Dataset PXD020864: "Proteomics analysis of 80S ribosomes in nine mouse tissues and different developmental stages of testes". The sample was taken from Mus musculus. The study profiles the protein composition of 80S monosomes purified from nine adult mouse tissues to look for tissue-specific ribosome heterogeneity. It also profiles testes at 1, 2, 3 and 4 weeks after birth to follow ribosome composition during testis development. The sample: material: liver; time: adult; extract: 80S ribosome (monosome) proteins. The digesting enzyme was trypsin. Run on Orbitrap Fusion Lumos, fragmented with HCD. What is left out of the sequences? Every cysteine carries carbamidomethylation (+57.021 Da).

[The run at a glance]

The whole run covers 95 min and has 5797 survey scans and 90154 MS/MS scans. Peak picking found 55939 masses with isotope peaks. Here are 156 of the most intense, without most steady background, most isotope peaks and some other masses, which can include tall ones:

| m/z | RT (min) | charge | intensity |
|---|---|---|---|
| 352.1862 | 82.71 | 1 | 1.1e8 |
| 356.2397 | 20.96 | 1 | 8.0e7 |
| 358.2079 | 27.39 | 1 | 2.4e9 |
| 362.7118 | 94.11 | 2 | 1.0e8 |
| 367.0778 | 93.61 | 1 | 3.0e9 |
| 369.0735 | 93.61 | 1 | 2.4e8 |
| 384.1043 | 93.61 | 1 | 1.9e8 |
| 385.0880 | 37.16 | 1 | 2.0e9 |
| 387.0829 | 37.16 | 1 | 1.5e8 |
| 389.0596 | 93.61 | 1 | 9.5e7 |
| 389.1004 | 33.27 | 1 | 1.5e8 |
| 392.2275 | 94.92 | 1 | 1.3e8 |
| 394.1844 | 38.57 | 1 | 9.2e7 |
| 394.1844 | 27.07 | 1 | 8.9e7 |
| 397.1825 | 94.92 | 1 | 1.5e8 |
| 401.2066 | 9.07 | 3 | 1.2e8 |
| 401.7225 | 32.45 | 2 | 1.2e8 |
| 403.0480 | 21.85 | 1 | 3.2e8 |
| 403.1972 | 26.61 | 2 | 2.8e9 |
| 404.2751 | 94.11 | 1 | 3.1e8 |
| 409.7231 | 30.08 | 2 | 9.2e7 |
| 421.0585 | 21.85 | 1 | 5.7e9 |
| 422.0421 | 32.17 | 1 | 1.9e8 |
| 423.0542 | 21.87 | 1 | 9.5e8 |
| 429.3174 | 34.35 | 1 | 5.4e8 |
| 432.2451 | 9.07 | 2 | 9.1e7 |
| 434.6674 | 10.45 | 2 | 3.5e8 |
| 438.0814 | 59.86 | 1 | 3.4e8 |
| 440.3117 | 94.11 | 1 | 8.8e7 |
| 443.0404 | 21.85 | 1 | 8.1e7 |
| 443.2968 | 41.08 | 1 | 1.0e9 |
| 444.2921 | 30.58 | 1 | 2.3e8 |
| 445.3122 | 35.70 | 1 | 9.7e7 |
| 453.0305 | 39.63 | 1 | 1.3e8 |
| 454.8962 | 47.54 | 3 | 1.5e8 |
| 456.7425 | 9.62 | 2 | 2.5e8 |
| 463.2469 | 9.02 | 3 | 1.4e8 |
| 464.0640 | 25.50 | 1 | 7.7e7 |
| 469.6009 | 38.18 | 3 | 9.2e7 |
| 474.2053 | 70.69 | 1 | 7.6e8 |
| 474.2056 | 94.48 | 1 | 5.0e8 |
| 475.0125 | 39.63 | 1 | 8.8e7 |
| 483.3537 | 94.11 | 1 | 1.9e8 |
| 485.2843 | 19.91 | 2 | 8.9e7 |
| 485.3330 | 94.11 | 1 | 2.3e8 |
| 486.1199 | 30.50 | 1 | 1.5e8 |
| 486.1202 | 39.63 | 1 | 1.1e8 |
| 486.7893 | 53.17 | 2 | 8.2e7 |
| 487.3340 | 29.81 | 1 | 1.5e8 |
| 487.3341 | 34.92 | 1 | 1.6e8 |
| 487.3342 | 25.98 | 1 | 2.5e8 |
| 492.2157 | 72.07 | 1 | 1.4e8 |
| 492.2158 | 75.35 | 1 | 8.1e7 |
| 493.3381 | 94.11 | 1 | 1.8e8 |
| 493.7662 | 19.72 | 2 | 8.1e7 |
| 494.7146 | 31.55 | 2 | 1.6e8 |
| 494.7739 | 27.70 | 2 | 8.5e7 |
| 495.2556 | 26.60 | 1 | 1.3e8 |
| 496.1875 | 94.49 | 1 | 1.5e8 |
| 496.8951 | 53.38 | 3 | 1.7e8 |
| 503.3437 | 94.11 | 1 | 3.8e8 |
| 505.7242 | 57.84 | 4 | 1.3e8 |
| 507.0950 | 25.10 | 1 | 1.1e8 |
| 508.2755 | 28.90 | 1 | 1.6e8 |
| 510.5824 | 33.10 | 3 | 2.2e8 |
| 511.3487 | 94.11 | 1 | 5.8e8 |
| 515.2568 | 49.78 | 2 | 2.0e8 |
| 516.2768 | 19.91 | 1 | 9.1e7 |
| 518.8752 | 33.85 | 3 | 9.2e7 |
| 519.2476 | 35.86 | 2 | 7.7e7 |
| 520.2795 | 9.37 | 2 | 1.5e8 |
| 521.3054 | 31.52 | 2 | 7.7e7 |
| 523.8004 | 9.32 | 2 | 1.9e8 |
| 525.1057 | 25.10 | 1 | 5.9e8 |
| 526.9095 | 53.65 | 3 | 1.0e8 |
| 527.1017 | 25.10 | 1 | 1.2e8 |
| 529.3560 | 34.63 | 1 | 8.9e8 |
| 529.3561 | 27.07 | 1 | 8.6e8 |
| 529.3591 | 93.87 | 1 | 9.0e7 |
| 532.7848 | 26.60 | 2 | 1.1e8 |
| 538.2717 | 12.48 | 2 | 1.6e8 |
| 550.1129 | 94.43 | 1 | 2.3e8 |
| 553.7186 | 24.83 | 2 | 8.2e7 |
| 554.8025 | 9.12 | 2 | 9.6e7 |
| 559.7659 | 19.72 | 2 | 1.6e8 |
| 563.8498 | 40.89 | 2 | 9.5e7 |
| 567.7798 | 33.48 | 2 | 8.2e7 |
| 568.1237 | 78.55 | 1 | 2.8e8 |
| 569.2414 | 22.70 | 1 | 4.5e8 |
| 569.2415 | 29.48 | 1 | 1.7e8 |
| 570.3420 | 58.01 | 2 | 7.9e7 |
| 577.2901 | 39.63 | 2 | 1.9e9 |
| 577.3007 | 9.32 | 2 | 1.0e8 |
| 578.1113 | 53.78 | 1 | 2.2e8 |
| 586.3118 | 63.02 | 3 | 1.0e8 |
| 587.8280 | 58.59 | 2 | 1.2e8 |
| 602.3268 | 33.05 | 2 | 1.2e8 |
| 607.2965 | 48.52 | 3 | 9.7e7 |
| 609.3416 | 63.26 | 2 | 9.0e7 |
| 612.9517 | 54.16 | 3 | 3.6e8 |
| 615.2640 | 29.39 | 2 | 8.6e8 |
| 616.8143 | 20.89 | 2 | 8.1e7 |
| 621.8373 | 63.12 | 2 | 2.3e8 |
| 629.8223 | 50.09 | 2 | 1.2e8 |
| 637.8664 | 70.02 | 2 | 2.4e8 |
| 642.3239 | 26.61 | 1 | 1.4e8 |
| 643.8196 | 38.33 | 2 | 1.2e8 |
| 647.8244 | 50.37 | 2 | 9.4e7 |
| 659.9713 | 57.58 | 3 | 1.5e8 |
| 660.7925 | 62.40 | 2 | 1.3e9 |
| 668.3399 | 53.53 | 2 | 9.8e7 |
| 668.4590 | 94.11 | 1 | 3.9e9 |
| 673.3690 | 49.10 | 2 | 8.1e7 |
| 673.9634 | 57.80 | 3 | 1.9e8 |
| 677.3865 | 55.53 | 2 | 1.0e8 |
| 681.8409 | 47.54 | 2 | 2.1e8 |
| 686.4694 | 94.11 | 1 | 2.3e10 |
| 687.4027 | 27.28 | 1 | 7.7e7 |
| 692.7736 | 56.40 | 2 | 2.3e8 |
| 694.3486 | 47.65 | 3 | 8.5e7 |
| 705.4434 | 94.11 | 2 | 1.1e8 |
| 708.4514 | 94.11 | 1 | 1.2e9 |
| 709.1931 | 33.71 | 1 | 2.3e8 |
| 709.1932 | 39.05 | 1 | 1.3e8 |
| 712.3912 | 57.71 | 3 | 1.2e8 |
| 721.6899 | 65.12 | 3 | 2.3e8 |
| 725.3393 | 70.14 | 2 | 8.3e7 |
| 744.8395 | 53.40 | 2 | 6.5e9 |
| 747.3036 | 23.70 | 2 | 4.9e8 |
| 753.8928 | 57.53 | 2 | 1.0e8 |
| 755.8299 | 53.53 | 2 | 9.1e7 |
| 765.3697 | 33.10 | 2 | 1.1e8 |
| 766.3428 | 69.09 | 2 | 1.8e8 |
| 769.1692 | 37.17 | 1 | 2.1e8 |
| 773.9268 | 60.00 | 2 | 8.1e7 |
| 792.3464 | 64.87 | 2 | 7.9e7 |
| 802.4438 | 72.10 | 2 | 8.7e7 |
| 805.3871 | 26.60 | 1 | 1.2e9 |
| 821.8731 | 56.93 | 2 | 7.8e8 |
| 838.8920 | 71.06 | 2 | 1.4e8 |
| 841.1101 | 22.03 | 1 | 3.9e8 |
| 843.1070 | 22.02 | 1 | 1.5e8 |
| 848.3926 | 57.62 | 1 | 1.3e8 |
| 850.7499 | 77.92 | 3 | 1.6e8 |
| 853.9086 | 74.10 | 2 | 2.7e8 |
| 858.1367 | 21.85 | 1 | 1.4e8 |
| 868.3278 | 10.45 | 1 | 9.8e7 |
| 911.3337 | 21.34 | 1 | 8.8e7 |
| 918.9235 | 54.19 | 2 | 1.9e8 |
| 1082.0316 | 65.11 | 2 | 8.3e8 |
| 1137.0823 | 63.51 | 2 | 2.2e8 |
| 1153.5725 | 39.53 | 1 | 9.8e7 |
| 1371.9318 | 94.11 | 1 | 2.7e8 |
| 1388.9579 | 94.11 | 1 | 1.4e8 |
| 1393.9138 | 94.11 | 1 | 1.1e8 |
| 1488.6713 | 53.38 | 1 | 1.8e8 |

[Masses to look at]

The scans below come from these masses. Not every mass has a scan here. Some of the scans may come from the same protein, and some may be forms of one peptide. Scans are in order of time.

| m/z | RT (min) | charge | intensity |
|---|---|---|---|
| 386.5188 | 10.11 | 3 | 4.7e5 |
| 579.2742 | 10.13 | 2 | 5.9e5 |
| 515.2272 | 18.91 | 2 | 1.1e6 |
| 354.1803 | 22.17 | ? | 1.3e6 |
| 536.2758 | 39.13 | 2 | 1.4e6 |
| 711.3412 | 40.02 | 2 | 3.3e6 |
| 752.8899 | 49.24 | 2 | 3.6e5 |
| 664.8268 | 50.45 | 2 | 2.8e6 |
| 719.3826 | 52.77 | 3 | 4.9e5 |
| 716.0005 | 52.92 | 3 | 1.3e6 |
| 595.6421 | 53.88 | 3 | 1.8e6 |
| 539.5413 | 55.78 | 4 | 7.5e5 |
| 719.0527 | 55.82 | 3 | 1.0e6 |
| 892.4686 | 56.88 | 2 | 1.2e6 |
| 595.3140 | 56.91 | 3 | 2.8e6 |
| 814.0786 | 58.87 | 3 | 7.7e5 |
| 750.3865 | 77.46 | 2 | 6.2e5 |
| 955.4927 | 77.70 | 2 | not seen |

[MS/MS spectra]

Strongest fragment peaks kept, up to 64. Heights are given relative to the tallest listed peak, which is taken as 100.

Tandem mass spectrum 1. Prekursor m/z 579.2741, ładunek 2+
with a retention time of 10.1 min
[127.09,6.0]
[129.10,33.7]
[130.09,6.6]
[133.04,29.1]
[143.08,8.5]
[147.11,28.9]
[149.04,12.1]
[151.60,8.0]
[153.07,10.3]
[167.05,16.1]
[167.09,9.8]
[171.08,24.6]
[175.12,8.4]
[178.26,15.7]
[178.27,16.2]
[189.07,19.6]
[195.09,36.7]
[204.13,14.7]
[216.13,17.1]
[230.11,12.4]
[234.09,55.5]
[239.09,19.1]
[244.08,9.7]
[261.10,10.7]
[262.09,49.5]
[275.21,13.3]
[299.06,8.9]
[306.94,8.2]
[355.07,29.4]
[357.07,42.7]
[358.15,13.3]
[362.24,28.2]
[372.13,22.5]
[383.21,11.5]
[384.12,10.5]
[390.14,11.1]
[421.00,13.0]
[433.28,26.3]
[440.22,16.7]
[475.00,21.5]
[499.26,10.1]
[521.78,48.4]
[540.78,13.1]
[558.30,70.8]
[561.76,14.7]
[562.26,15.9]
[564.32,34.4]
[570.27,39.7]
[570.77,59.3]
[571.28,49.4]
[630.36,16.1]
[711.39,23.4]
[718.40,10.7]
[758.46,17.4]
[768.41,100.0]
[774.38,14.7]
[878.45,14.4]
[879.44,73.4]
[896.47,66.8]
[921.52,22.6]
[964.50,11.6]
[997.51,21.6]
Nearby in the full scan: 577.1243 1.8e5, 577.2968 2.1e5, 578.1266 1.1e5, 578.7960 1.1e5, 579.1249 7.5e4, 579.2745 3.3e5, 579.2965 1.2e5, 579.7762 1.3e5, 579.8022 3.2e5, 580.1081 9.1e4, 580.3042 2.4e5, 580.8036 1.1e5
Peptide call: CTQGFMASKK
Confidence: very strong
Marked peaks: y1-18 (129.10); y1-17 (130.09); a1 (133.04); y1 (147.11); int SK (216.13); int TQ (230.11); a2 (234.09); b2-18 (244.08); b2 (262.09); y2 (275.21); y3 (362.24); b3-18 (372.13); b3 (390.14); y4 (433.28); y8-17^2+ (440.22); y9^2+ (499.26); y5 (564.32); precursor-18^2+ (570.27); precursor-17^2+ (570.77); y6 (711.39); y7 (768.41); y8-18 (878.45); y8-17 (879.44); y8 (896.47); y9 (997.51)

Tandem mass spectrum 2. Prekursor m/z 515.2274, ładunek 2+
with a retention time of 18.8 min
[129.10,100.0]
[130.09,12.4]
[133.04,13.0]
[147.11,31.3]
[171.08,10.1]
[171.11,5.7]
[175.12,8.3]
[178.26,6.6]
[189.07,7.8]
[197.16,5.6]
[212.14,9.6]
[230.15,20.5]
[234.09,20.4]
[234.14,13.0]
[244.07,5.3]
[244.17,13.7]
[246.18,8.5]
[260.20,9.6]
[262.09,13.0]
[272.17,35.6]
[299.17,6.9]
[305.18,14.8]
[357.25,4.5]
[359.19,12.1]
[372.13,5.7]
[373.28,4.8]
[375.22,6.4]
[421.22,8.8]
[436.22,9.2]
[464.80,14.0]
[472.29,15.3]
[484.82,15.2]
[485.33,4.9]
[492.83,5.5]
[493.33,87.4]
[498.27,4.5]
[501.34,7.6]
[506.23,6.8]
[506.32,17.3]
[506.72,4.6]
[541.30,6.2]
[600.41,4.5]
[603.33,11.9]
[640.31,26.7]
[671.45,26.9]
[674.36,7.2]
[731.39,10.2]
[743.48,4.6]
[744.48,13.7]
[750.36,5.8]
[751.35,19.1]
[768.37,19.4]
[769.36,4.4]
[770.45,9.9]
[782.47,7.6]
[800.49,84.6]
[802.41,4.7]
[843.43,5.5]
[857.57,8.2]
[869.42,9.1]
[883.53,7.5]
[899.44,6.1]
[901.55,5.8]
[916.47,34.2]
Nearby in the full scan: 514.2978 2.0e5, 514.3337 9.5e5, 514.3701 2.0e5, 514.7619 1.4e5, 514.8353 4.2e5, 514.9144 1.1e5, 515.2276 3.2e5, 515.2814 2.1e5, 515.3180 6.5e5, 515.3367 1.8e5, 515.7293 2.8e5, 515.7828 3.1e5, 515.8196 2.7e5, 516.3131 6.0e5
Compared with scan 1, the neutral mass is about 128.09 Da lighter. Recurring here: that scan's b2 and y1. Moved by the same mass: scan 1's y3 to 234.14 (y2 here), y4 to 305.18 (y3 here), y5 to 436.22 (y4 here), y7 to 640.31 (y6 here), y8 to 768.37 (y7 here).
Peptide call: CTQGFMASK
Confidence: very strong
Marked peaks: y1-18 (129.10); y1-17 (130.09); a1 (133.04); y1 (147.11); a2 (234.09); y2 (234.14); b2-18 (244.07); b2 (262.09); y3 (305.18); b3-18 (372.13); y4 (436.22); precursor-18^2+ (506.23); precursor-17^2+ (506.72); y6 (640.31); y7-18 (750.36); y7-17 (751.35); y7 (768.37); y8 (869.42)
Another precursor seems to contribute: TKEAVQLLK, 2+, precursor 515.32. Ions: b2 (230.15); y2 (260.20); b3 (359.19); y3 (373.28); y5 (600.41); y6 (671.45); y7 (800.49)

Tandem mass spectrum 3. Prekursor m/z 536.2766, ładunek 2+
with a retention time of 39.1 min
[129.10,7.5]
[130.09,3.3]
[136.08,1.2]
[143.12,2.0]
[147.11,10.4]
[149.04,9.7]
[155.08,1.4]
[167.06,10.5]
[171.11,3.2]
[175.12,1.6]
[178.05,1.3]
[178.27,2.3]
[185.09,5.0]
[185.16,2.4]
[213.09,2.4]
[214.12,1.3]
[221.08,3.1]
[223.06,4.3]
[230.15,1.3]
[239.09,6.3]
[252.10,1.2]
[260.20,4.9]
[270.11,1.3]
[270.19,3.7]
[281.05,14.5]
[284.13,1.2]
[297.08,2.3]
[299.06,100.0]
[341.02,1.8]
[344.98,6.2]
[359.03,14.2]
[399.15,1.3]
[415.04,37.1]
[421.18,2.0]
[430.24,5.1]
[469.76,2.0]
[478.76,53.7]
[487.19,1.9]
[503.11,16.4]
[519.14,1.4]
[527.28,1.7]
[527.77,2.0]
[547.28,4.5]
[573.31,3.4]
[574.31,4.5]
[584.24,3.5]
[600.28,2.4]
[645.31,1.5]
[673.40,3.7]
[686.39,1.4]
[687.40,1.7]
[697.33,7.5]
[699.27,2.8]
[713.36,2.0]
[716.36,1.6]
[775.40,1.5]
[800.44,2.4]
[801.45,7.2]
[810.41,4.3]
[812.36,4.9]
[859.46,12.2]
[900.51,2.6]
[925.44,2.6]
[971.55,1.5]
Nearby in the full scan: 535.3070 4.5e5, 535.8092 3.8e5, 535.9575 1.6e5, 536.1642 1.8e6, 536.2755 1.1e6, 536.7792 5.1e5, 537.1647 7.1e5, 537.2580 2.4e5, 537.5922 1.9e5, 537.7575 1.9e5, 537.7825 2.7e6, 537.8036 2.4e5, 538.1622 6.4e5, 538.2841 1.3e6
Peptide call: DPGEHYIIK
Confidence: very strong
Marked peaks: y1-18 (129.10); y1-17 (130.09); immonium Y (136.08); y1 (147.11); a2 (185.09); b2 (213.09); b3-18 (252.10); y2 (260.20); b3 (270.11); int PGE (284.13); b4 (399.15); int PGEH (421.18); y7^2+ (430.24); y8-18^2+ (469.76); y8^2+ (478.76); int GEHY (487.19); y5 (673.40); int PGEHYI (697.33); b6 (699.27); b7 (812.36); y7 (859.46); b8 (925.44)

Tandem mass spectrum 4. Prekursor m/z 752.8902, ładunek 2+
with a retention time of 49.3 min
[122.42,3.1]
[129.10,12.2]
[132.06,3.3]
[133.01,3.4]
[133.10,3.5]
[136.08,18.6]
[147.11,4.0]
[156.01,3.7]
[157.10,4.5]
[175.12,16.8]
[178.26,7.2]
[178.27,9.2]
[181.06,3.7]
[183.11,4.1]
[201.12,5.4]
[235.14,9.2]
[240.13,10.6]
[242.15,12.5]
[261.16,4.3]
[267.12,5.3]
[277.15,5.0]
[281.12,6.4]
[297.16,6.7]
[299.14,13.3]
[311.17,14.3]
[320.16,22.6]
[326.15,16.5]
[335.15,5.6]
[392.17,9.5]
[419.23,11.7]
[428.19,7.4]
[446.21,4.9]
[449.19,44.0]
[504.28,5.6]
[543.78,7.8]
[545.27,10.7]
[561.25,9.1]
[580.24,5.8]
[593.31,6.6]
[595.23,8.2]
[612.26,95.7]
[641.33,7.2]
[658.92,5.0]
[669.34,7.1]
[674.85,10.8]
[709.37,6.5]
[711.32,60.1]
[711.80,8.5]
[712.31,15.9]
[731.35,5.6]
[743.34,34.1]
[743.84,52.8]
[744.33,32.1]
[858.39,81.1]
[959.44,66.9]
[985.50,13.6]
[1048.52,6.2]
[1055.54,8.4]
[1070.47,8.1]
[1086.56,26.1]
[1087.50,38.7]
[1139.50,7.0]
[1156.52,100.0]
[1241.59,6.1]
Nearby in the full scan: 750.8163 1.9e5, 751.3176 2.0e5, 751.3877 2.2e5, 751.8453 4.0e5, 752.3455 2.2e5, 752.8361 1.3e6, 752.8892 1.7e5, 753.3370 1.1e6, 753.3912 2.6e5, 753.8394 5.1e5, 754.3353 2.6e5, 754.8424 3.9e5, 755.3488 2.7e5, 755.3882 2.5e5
Peptide call: [Carbamyl]-IYVTGSLSHSAQAK
Confidence: very weak
Marked peaks: a1 (129.10); immonium Y (136.08); y1 (147.11); b1 (157.10); y2-17 (201.12); b2 (320.16); b3 (419.23); y5 (504.28); y11^2+ (543.78); y12^2+ (593.31); y6 (641.33); y13^2+ (674.85); y10 (985.50); y11 (1086.56)

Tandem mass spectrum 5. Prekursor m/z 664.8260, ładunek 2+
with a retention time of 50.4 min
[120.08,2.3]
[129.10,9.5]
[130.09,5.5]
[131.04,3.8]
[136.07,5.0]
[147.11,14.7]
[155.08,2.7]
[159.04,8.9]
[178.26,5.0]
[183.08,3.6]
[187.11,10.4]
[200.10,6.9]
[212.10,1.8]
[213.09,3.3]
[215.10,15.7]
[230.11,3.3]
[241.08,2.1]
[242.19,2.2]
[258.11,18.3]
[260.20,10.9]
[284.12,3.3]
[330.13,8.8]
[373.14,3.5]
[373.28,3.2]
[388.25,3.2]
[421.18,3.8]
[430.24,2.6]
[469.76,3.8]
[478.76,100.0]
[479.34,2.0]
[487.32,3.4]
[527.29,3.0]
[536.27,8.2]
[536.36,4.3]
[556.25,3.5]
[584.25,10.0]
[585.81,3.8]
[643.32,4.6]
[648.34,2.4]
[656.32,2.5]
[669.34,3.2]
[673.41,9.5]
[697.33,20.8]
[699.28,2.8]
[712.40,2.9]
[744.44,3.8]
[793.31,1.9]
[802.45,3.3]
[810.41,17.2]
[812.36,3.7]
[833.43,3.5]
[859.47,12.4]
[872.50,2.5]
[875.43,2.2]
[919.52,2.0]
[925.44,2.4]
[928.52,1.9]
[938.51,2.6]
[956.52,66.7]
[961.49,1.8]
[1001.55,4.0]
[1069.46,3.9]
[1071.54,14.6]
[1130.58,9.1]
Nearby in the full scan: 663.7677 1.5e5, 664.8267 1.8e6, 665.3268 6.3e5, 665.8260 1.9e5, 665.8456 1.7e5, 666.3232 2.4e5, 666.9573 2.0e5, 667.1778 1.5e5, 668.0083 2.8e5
Against scan 3, the neutral mass is about 257.10 Da heavier. Recurring here: that scan's y1, y2, y5, y7, y7^2+ and y8^2+. Shifted by that mass: scan 3's b7 to 1069.46 (b9 here).
Peptide call: [Carbamyl]-DVDPGEHYIIK
Confidence: strong
Marked peaks: y1-18 (129.10); y1-17 (130.09); a1 (131.04); immonium Y (136.07); y1 (147.11); int PG (155.08); b1 (159.04); int VD-28 (187.11); int DP (213.09); int VD (215.10); a2 (230.11); y2-18 (242.19); b2 (258.11); y2 (260.20); int PGE (284.12); b3 (373.14); y3 (373.28); int PGEH (421.18); y7^2+ (430.24); y8-18^2+ (469.76); y8^2+ (478.76); y9^2+ (536.27); int PGEHY (584.25); y10^2+ (585.81); precursor-17^2+ (656.32); y5 (673.41); int PGEHYI (697.33); b7 (793.31); y6 (802.45); y7 (859.47); y8-18 (938.51); y8 (956.52); b9 (1069.46); y9 (1071.54)

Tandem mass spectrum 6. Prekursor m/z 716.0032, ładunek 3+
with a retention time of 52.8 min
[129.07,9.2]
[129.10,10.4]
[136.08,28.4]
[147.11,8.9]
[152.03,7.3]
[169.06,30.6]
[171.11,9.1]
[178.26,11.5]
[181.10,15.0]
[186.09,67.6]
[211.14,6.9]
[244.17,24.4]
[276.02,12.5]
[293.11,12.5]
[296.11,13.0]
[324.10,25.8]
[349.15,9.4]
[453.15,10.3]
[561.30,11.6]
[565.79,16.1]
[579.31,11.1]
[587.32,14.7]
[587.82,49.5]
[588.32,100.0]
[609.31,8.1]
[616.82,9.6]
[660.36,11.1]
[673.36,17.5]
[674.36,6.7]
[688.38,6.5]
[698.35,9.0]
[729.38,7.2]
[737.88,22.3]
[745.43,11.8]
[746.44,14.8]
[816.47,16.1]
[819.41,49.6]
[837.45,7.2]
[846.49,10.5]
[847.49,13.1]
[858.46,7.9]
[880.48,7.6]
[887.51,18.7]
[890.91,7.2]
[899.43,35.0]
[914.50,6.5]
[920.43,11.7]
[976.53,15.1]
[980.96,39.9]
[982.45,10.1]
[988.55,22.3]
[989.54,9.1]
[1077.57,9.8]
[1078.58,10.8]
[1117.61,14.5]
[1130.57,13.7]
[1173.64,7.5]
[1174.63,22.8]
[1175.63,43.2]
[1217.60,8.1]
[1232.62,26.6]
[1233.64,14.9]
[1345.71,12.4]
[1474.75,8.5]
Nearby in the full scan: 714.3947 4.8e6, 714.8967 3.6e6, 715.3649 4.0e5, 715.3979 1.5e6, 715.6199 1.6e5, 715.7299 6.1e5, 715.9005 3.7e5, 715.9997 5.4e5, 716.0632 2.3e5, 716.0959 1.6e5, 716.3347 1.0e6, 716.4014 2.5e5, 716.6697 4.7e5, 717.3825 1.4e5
Peptide call: GQYCYELDETAVRPGYPK
Confidence: very strong
Marked peaks: y1-18 (129.10); immonium Y (136.08); y1 (147.11); b2-17 (169.06); int AV (171.11); b2 (186.09); y2 (244.17); int YE (293.11); int YC-28 (296.11); int YC (324.10); b3 (349.15); int CYE (453.15); y5 (561.30); y11^2+ (616.82); y12^2+ (673.36); y13^2+ (737.88); y7 (816.47); y14^2+ (819.41); y8 (887.51); y15-17^2+ (890.91); y15^2+ (899.43); y16^2+ (980.96); y9 (988.55); y10 (1117.61); y11 (1232.62); y12 (1345.71); y13 (1474.75)

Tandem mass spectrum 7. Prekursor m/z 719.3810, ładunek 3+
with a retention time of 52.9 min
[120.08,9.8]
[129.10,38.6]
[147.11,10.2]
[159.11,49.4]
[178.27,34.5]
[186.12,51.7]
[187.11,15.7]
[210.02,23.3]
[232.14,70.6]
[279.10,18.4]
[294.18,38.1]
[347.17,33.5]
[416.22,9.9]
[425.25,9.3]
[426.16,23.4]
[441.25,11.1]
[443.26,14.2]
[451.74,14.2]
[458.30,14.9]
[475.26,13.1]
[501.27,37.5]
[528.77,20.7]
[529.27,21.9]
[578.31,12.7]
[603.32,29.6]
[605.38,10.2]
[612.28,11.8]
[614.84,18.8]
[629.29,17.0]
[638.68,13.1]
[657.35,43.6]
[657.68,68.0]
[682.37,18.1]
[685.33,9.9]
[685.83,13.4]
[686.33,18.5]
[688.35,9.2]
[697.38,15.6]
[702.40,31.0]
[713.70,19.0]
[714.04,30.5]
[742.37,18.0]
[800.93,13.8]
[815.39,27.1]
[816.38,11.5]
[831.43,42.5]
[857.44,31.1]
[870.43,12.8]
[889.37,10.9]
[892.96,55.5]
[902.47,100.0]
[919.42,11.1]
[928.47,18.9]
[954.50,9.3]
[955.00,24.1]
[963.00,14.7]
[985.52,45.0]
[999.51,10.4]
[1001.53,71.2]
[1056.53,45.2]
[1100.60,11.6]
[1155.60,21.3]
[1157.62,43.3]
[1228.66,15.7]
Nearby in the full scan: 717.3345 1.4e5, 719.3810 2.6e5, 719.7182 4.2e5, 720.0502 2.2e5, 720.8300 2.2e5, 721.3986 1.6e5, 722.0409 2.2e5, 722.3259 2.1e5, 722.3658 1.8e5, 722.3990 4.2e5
Peptide call: SVGKANEELAGVVAEVQKN[Deamidated]GR
Confidence: very strong
Marked peaks: a2 (159.11); int GK (186.12); b2 (187.11); y2 (232.14); y3 (347.17); y7^2+ (416.22); b5-18 (425.25); b5 (443.26); y8^2+ (451.74); y4 (475.26); y9^2+ (501.27); b11^2+ (528.77); b11^2+ isotope (529.27); b12^2+ (578.31); y5 (603.32); y12^2+ (614.84); y19^3+ (657.35); y19^3+ isotope (657.68); y6 (702.40); precursor-17^3+ (713.70); precursor-17^3+ isotope (714.04); b8 (815.39); y7 (831.43); y16^2+ (857.44); y17^2+ (892.96); y8 (902.47); b9 (928.47); b19^2+ (963.00); y19^2+ (985.52); b10 (999.51); y9 (1001.53); b11 (1056.53); y10 (1100.60); b12 (1155.60); y11 (1157.62); y12 (1228.66)

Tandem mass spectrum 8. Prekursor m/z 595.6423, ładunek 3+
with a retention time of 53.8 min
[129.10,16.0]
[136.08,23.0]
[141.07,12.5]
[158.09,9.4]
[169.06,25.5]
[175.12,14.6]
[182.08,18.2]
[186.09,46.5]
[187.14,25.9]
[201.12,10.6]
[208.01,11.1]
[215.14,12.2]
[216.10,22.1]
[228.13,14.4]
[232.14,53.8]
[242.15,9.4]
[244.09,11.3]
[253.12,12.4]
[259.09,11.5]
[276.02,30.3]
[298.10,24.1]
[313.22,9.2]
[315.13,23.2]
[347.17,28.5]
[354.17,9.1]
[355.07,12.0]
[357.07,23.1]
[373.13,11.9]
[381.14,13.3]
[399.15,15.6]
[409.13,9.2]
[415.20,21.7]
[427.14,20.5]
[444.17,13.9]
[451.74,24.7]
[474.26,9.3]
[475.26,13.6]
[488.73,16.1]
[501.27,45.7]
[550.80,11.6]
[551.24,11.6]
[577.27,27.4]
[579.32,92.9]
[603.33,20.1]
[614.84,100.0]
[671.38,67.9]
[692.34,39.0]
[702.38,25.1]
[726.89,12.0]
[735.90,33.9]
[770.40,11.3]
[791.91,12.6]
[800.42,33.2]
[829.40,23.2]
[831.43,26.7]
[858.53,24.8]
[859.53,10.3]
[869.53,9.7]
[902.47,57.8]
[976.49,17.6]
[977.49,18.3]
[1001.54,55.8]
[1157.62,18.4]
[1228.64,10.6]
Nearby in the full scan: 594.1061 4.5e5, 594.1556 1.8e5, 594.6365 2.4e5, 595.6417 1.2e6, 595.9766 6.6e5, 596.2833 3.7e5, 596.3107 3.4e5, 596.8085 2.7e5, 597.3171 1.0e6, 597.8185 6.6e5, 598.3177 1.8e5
Relative to scan 7, the neutral mass is about 371.22 Da lighter. Shared peaks include scan 7's y5, y7, y8, y8^2+, y9, y9^2+, y11 and y12^2+. Moved by the same mass: scan 7's b8 to 444.17 (b4 here).
Peptide call: ANEELAGVVAEVQKN[Deamidated]GR
Confidence: very strong
Marked peaks: a2 (158.09); b2-17 (169.06); y1 (175.12); b2 (186.09); int NE-28 (216.10); int VQ (228.13); y2 (232.14); int LAG (242.15); int NE (244.09); int EE (259.09); b3-17 (298.10); b3 (315.13); y3 (347.17); int NEE (373.13); b4-17 (427.14); b4 (444.17); y8^2+ (451.74); y4 (475.26); y9^2+ (501.27); y10^2+ (550.80); y11^2+ (579.32); y5 (603.33); y12^2+ (614.84); y13^2+ (671.38); y14-18^2+ (726.89); y14^2+ (735.90); y15-17^2+ (791.91); y15^2+ (800.42); y7 (831.43); y8 (902.47); y9 (1001.54); y11 (1157.62)

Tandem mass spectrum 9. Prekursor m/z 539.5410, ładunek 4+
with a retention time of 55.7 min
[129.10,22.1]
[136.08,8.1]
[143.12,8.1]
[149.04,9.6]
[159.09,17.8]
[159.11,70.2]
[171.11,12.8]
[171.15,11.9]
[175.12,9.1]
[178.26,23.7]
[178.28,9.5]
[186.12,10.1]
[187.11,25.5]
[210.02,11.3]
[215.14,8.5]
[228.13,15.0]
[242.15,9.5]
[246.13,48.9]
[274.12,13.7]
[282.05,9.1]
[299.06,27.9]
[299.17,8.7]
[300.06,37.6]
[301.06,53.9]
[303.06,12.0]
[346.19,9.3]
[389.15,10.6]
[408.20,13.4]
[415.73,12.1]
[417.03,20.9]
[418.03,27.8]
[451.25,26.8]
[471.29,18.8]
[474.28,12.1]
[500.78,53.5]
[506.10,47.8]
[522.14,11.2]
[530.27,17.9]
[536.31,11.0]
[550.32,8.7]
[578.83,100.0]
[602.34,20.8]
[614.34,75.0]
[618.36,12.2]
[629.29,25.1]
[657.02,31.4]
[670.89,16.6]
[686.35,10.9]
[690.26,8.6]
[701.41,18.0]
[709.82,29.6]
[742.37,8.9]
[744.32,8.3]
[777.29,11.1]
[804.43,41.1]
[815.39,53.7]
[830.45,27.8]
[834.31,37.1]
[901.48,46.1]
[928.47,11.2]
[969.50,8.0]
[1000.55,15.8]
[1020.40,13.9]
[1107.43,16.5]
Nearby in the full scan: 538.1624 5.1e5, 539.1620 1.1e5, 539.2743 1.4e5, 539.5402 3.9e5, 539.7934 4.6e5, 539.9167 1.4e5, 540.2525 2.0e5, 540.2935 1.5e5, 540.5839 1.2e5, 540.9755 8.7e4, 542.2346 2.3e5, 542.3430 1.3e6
Against scan 7, the neutral mass is about 0.99 Da lighter. The peaks in common include that scan's b2, b8 and b9. Moved by the same mass: that scan's y3 to 346.19, y4 to 474.28, y5 to 602.34, y6 to 701.41, y7 to 830.45.
Peptide call: SVGKANEELAGVVAEVQKNGR
Confidence: very strong
Marked peaks: int VA-28 (143.12); a2 (159.11); int VA (171.11); y1 (175.12); int GK (186.12); b2 (187.11); int VQ (228.13); int LAG (242.15); y3 (346.19); b8^2+ (408.20); y7^2+ (415.73); y8^2+ (451.25); y4 (474.28); y9^2+ (500.78); y10^2+ (550.32); y11^2+ (578.83); y5 (602.34); y12^2+ (614.34); y19^3+ (657.02); y13^2+ (670.89); b7 (686.35); y6 (701.41); b8 (815.39); y7 (830.45); y8 (901.48); b9 (928.47); y9 (1000.55)

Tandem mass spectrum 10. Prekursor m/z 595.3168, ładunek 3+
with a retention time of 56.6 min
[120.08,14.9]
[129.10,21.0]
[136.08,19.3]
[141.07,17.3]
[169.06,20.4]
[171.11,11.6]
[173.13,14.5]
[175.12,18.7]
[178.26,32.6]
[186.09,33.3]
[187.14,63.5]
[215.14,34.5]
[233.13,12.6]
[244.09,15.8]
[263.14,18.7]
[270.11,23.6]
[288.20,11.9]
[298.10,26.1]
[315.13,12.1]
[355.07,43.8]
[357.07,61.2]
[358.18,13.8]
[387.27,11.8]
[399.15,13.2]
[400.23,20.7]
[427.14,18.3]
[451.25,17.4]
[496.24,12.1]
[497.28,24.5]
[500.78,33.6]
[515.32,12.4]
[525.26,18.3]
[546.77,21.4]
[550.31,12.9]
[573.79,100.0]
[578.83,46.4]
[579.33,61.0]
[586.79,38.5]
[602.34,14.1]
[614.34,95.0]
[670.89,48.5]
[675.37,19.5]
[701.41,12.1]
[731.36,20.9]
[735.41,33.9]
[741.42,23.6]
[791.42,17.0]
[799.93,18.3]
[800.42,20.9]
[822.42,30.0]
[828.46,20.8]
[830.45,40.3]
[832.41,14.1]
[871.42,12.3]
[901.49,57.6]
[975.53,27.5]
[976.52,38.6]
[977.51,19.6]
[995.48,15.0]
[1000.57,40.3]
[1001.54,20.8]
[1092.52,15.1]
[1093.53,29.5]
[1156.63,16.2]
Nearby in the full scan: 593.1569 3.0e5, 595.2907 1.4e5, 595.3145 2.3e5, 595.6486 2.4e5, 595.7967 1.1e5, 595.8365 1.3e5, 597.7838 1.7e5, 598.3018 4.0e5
Against scan 8, the neutral mass is about 0.98 Da lighter. Recurring here: that scan's b2, b3 and y1. Shifted by that mass, divided by the ion's charge: that scan's y5 to 602.34, y7 to 830.45, y8 to 901.49, y8^2+ to 451.25, y9^2+ to 500.78.
Peptide call: ANEELAGVVAEVQKNGR
Confidence: very strong
Marked peaks: b2-17 (169.06); y1 (175.12); b2 (186.09); b3-17 (298.10); b3 (315.13); b4-17 (427.14); y8^2+ (451.25); y9^2+ (500.78); y10^2+ (550.31); y11^2+ (578.83); y11^2+ isotope (579.33); y5 (602.34); y12^2+ (614.34); y13^2+ (670.89); y6 (701.41); y14^2+ (735.41); y15-17^2+ (791.42); y15^2+ (799.93); y7 (830.45); y8 (901.49)

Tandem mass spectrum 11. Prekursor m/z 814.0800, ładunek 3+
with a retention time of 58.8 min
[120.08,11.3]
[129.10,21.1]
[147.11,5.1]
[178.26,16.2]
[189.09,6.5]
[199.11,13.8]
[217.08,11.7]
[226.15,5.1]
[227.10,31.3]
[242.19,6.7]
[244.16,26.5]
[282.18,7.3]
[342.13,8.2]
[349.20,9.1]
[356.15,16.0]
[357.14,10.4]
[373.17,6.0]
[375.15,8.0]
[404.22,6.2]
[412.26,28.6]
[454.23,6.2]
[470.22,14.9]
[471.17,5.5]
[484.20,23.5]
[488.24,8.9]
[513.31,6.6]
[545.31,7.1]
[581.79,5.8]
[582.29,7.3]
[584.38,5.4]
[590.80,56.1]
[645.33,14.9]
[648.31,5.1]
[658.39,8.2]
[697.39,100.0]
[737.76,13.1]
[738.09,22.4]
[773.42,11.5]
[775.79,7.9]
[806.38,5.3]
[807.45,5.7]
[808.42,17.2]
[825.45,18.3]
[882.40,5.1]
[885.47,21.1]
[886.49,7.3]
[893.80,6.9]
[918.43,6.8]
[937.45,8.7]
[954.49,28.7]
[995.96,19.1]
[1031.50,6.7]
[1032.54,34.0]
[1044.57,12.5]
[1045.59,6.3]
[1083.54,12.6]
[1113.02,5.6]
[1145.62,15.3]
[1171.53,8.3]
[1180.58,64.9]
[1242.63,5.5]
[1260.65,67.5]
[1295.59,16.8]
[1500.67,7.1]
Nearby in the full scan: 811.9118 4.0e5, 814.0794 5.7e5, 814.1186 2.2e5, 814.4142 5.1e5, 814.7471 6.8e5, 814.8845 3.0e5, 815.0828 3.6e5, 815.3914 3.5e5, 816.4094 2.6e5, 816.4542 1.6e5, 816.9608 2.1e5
Peptide call: TDGTLKPTAFLDPEEQPSTPAPK
Confidence: very strong
Marked peaks: immonium F (120.08); y1-18 (129.10); y1 (147.11); a2 (189.09); int PT (199.11); b2 (217.08); y2-18 (226.15); int PE (227.10); int LK (242.19); y2 (244.16); int DPE (342.13); y7^2+ (349.20); int PEE (356.15); b4-18 (357.14); b4 (375.15); y8-18^2+ (404.22); y4 (412.26); int PSTPA (454.23); b5-18 (470.22); int DPEE (471.17); int PEEQ (484.20); b5 (488.24); y5 (513.31); y11-18^2+ (581.79); y11-18^2+ isotope (582.29); y11^2+ (590.80); int PTAFLD (645.33); y12^2+ (648.31); y7 (697.39); y8 (825.45); b9 (885.47); y9 (954.49); b10 (1032.54); y10 (1083.54); b11 (1145.62); y11 (1180.58); b12-18 (1242.63); b12 (1260.65)

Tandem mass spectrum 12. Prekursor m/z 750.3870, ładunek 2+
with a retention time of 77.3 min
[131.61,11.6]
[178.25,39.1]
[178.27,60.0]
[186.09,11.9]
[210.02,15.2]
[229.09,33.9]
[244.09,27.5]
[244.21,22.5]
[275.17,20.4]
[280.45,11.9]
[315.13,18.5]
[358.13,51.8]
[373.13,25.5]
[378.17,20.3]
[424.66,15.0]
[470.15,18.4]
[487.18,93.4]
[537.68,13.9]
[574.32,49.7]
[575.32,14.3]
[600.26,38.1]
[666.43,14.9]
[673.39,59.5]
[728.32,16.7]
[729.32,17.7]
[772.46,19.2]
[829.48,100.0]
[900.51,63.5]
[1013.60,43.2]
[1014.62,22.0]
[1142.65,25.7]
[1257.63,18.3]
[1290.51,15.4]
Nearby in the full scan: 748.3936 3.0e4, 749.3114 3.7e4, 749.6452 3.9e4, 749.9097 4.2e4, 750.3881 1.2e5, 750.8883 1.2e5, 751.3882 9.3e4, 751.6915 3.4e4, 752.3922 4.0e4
Peptide call: [Carbamyl]-ANEELAGVVAEVQK
Confidence: strong
Marked peaks: b2 (229.09); int NE (244.09); y2 (275.17); b3 (358.13); int NEE (373.13); b4-17 (470.15); b4 (487.18); y5 (574.32); b5 (600.26); y6 (673.39); b7 (728.32); y7 (772.46); y8 (829.48); y9 (900.51); y10 (1013.60); y11 (1142.65)

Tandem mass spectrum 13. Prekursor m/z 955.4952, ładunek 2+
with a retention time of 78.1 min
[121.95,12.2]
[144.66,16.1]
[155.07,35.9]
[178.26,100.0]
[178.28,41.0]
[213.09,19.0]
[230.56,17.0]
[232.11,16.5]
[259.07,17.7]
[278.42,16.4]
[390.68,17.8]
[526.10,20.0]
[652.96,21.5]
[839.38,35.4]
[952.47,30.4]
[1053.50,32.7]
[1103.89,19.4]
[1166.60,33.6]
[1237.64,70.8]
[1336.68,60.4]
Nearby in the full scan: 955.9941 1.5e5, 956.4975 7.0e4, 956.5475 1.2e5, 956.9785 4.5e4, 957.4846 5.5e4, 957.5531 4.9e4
Peptide call: STVNTAVALTLACFGTQR
Confidence: strong
Marked peaks: y7 (839.38); y8 (952.47); y9 (1053.50); y10 (1166.60); y11 (1237.64); y12 (1336.68)

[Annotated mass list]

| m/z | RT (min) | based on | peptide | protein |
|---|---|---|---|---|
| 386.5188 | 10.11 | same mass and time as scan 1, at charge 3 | CTQGFMASKK | Vtn |
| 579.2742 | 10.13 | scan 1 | CTQGFMASKK | Vtn |
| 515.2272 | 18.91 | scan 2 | CTQGFMASK | Vtn |
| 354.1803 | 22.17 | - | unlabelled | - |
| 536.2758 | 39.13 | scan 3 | DPGEHYIIK | Arg1 |
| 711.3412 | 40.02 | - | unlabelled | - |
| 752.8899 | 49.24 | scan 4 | [Carbamyl]-IYVTGSLSHSAQAK (only a guess) | Vtn, if the peptide is right |
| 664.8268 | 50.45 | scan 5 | [Carbamyl]-DVDPGEHYIIK | Arg1 |
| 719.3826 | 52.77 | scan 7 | SVGKANEELAGVVAEVQKN[Deamidated]GR | Arg1 |
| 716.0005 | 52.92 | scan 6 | GQYCYELDETAVRPGYPK | Vtn |
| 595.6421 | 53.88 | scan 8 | ANEELAGVVAEVQKN[Deamidated]GR | Arg1 |
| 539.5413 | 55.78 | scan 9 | SVGKANEELAGVVAEVQKNGR | Arg1 |
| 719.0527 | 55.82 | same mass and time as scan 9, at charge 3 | SVGKANEELAGVVAEVQKNGR | Arg1 |
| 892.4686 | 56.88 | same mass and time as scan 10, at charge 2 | ANEELAGVVAEVQKNGR | Arg1 |
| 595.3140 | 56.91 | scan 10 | ANEELAGVVAEVQKNGR | Arg1 |
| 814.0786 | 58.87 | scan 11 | TDGTLKPTAFLDPEEQPSTPAPK | Vtn |
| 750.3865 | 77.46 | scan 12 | [Carbamyl]-ANEELAGVVAEVQK | Arg1 |
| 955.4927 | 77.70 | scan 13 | STVNTAVALTLACFGTQR | Arg1 |

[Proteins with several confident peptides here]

- Scans 1, 2, 6 and 11: 4 peptides of Vitronectin (Vtn, P29788). These scans cover residues 28-37, 107-129 and 176-193 of its 478 residues. Scan 4 may belong here too.
- Scans 3, 5, 7, 8, 9, 10, 12 and 13: 6 peptides of Arginase-1 (Arg1, Q61176). These scans cover residues 72-92, 181-191 and 291-308 of its 323 residues.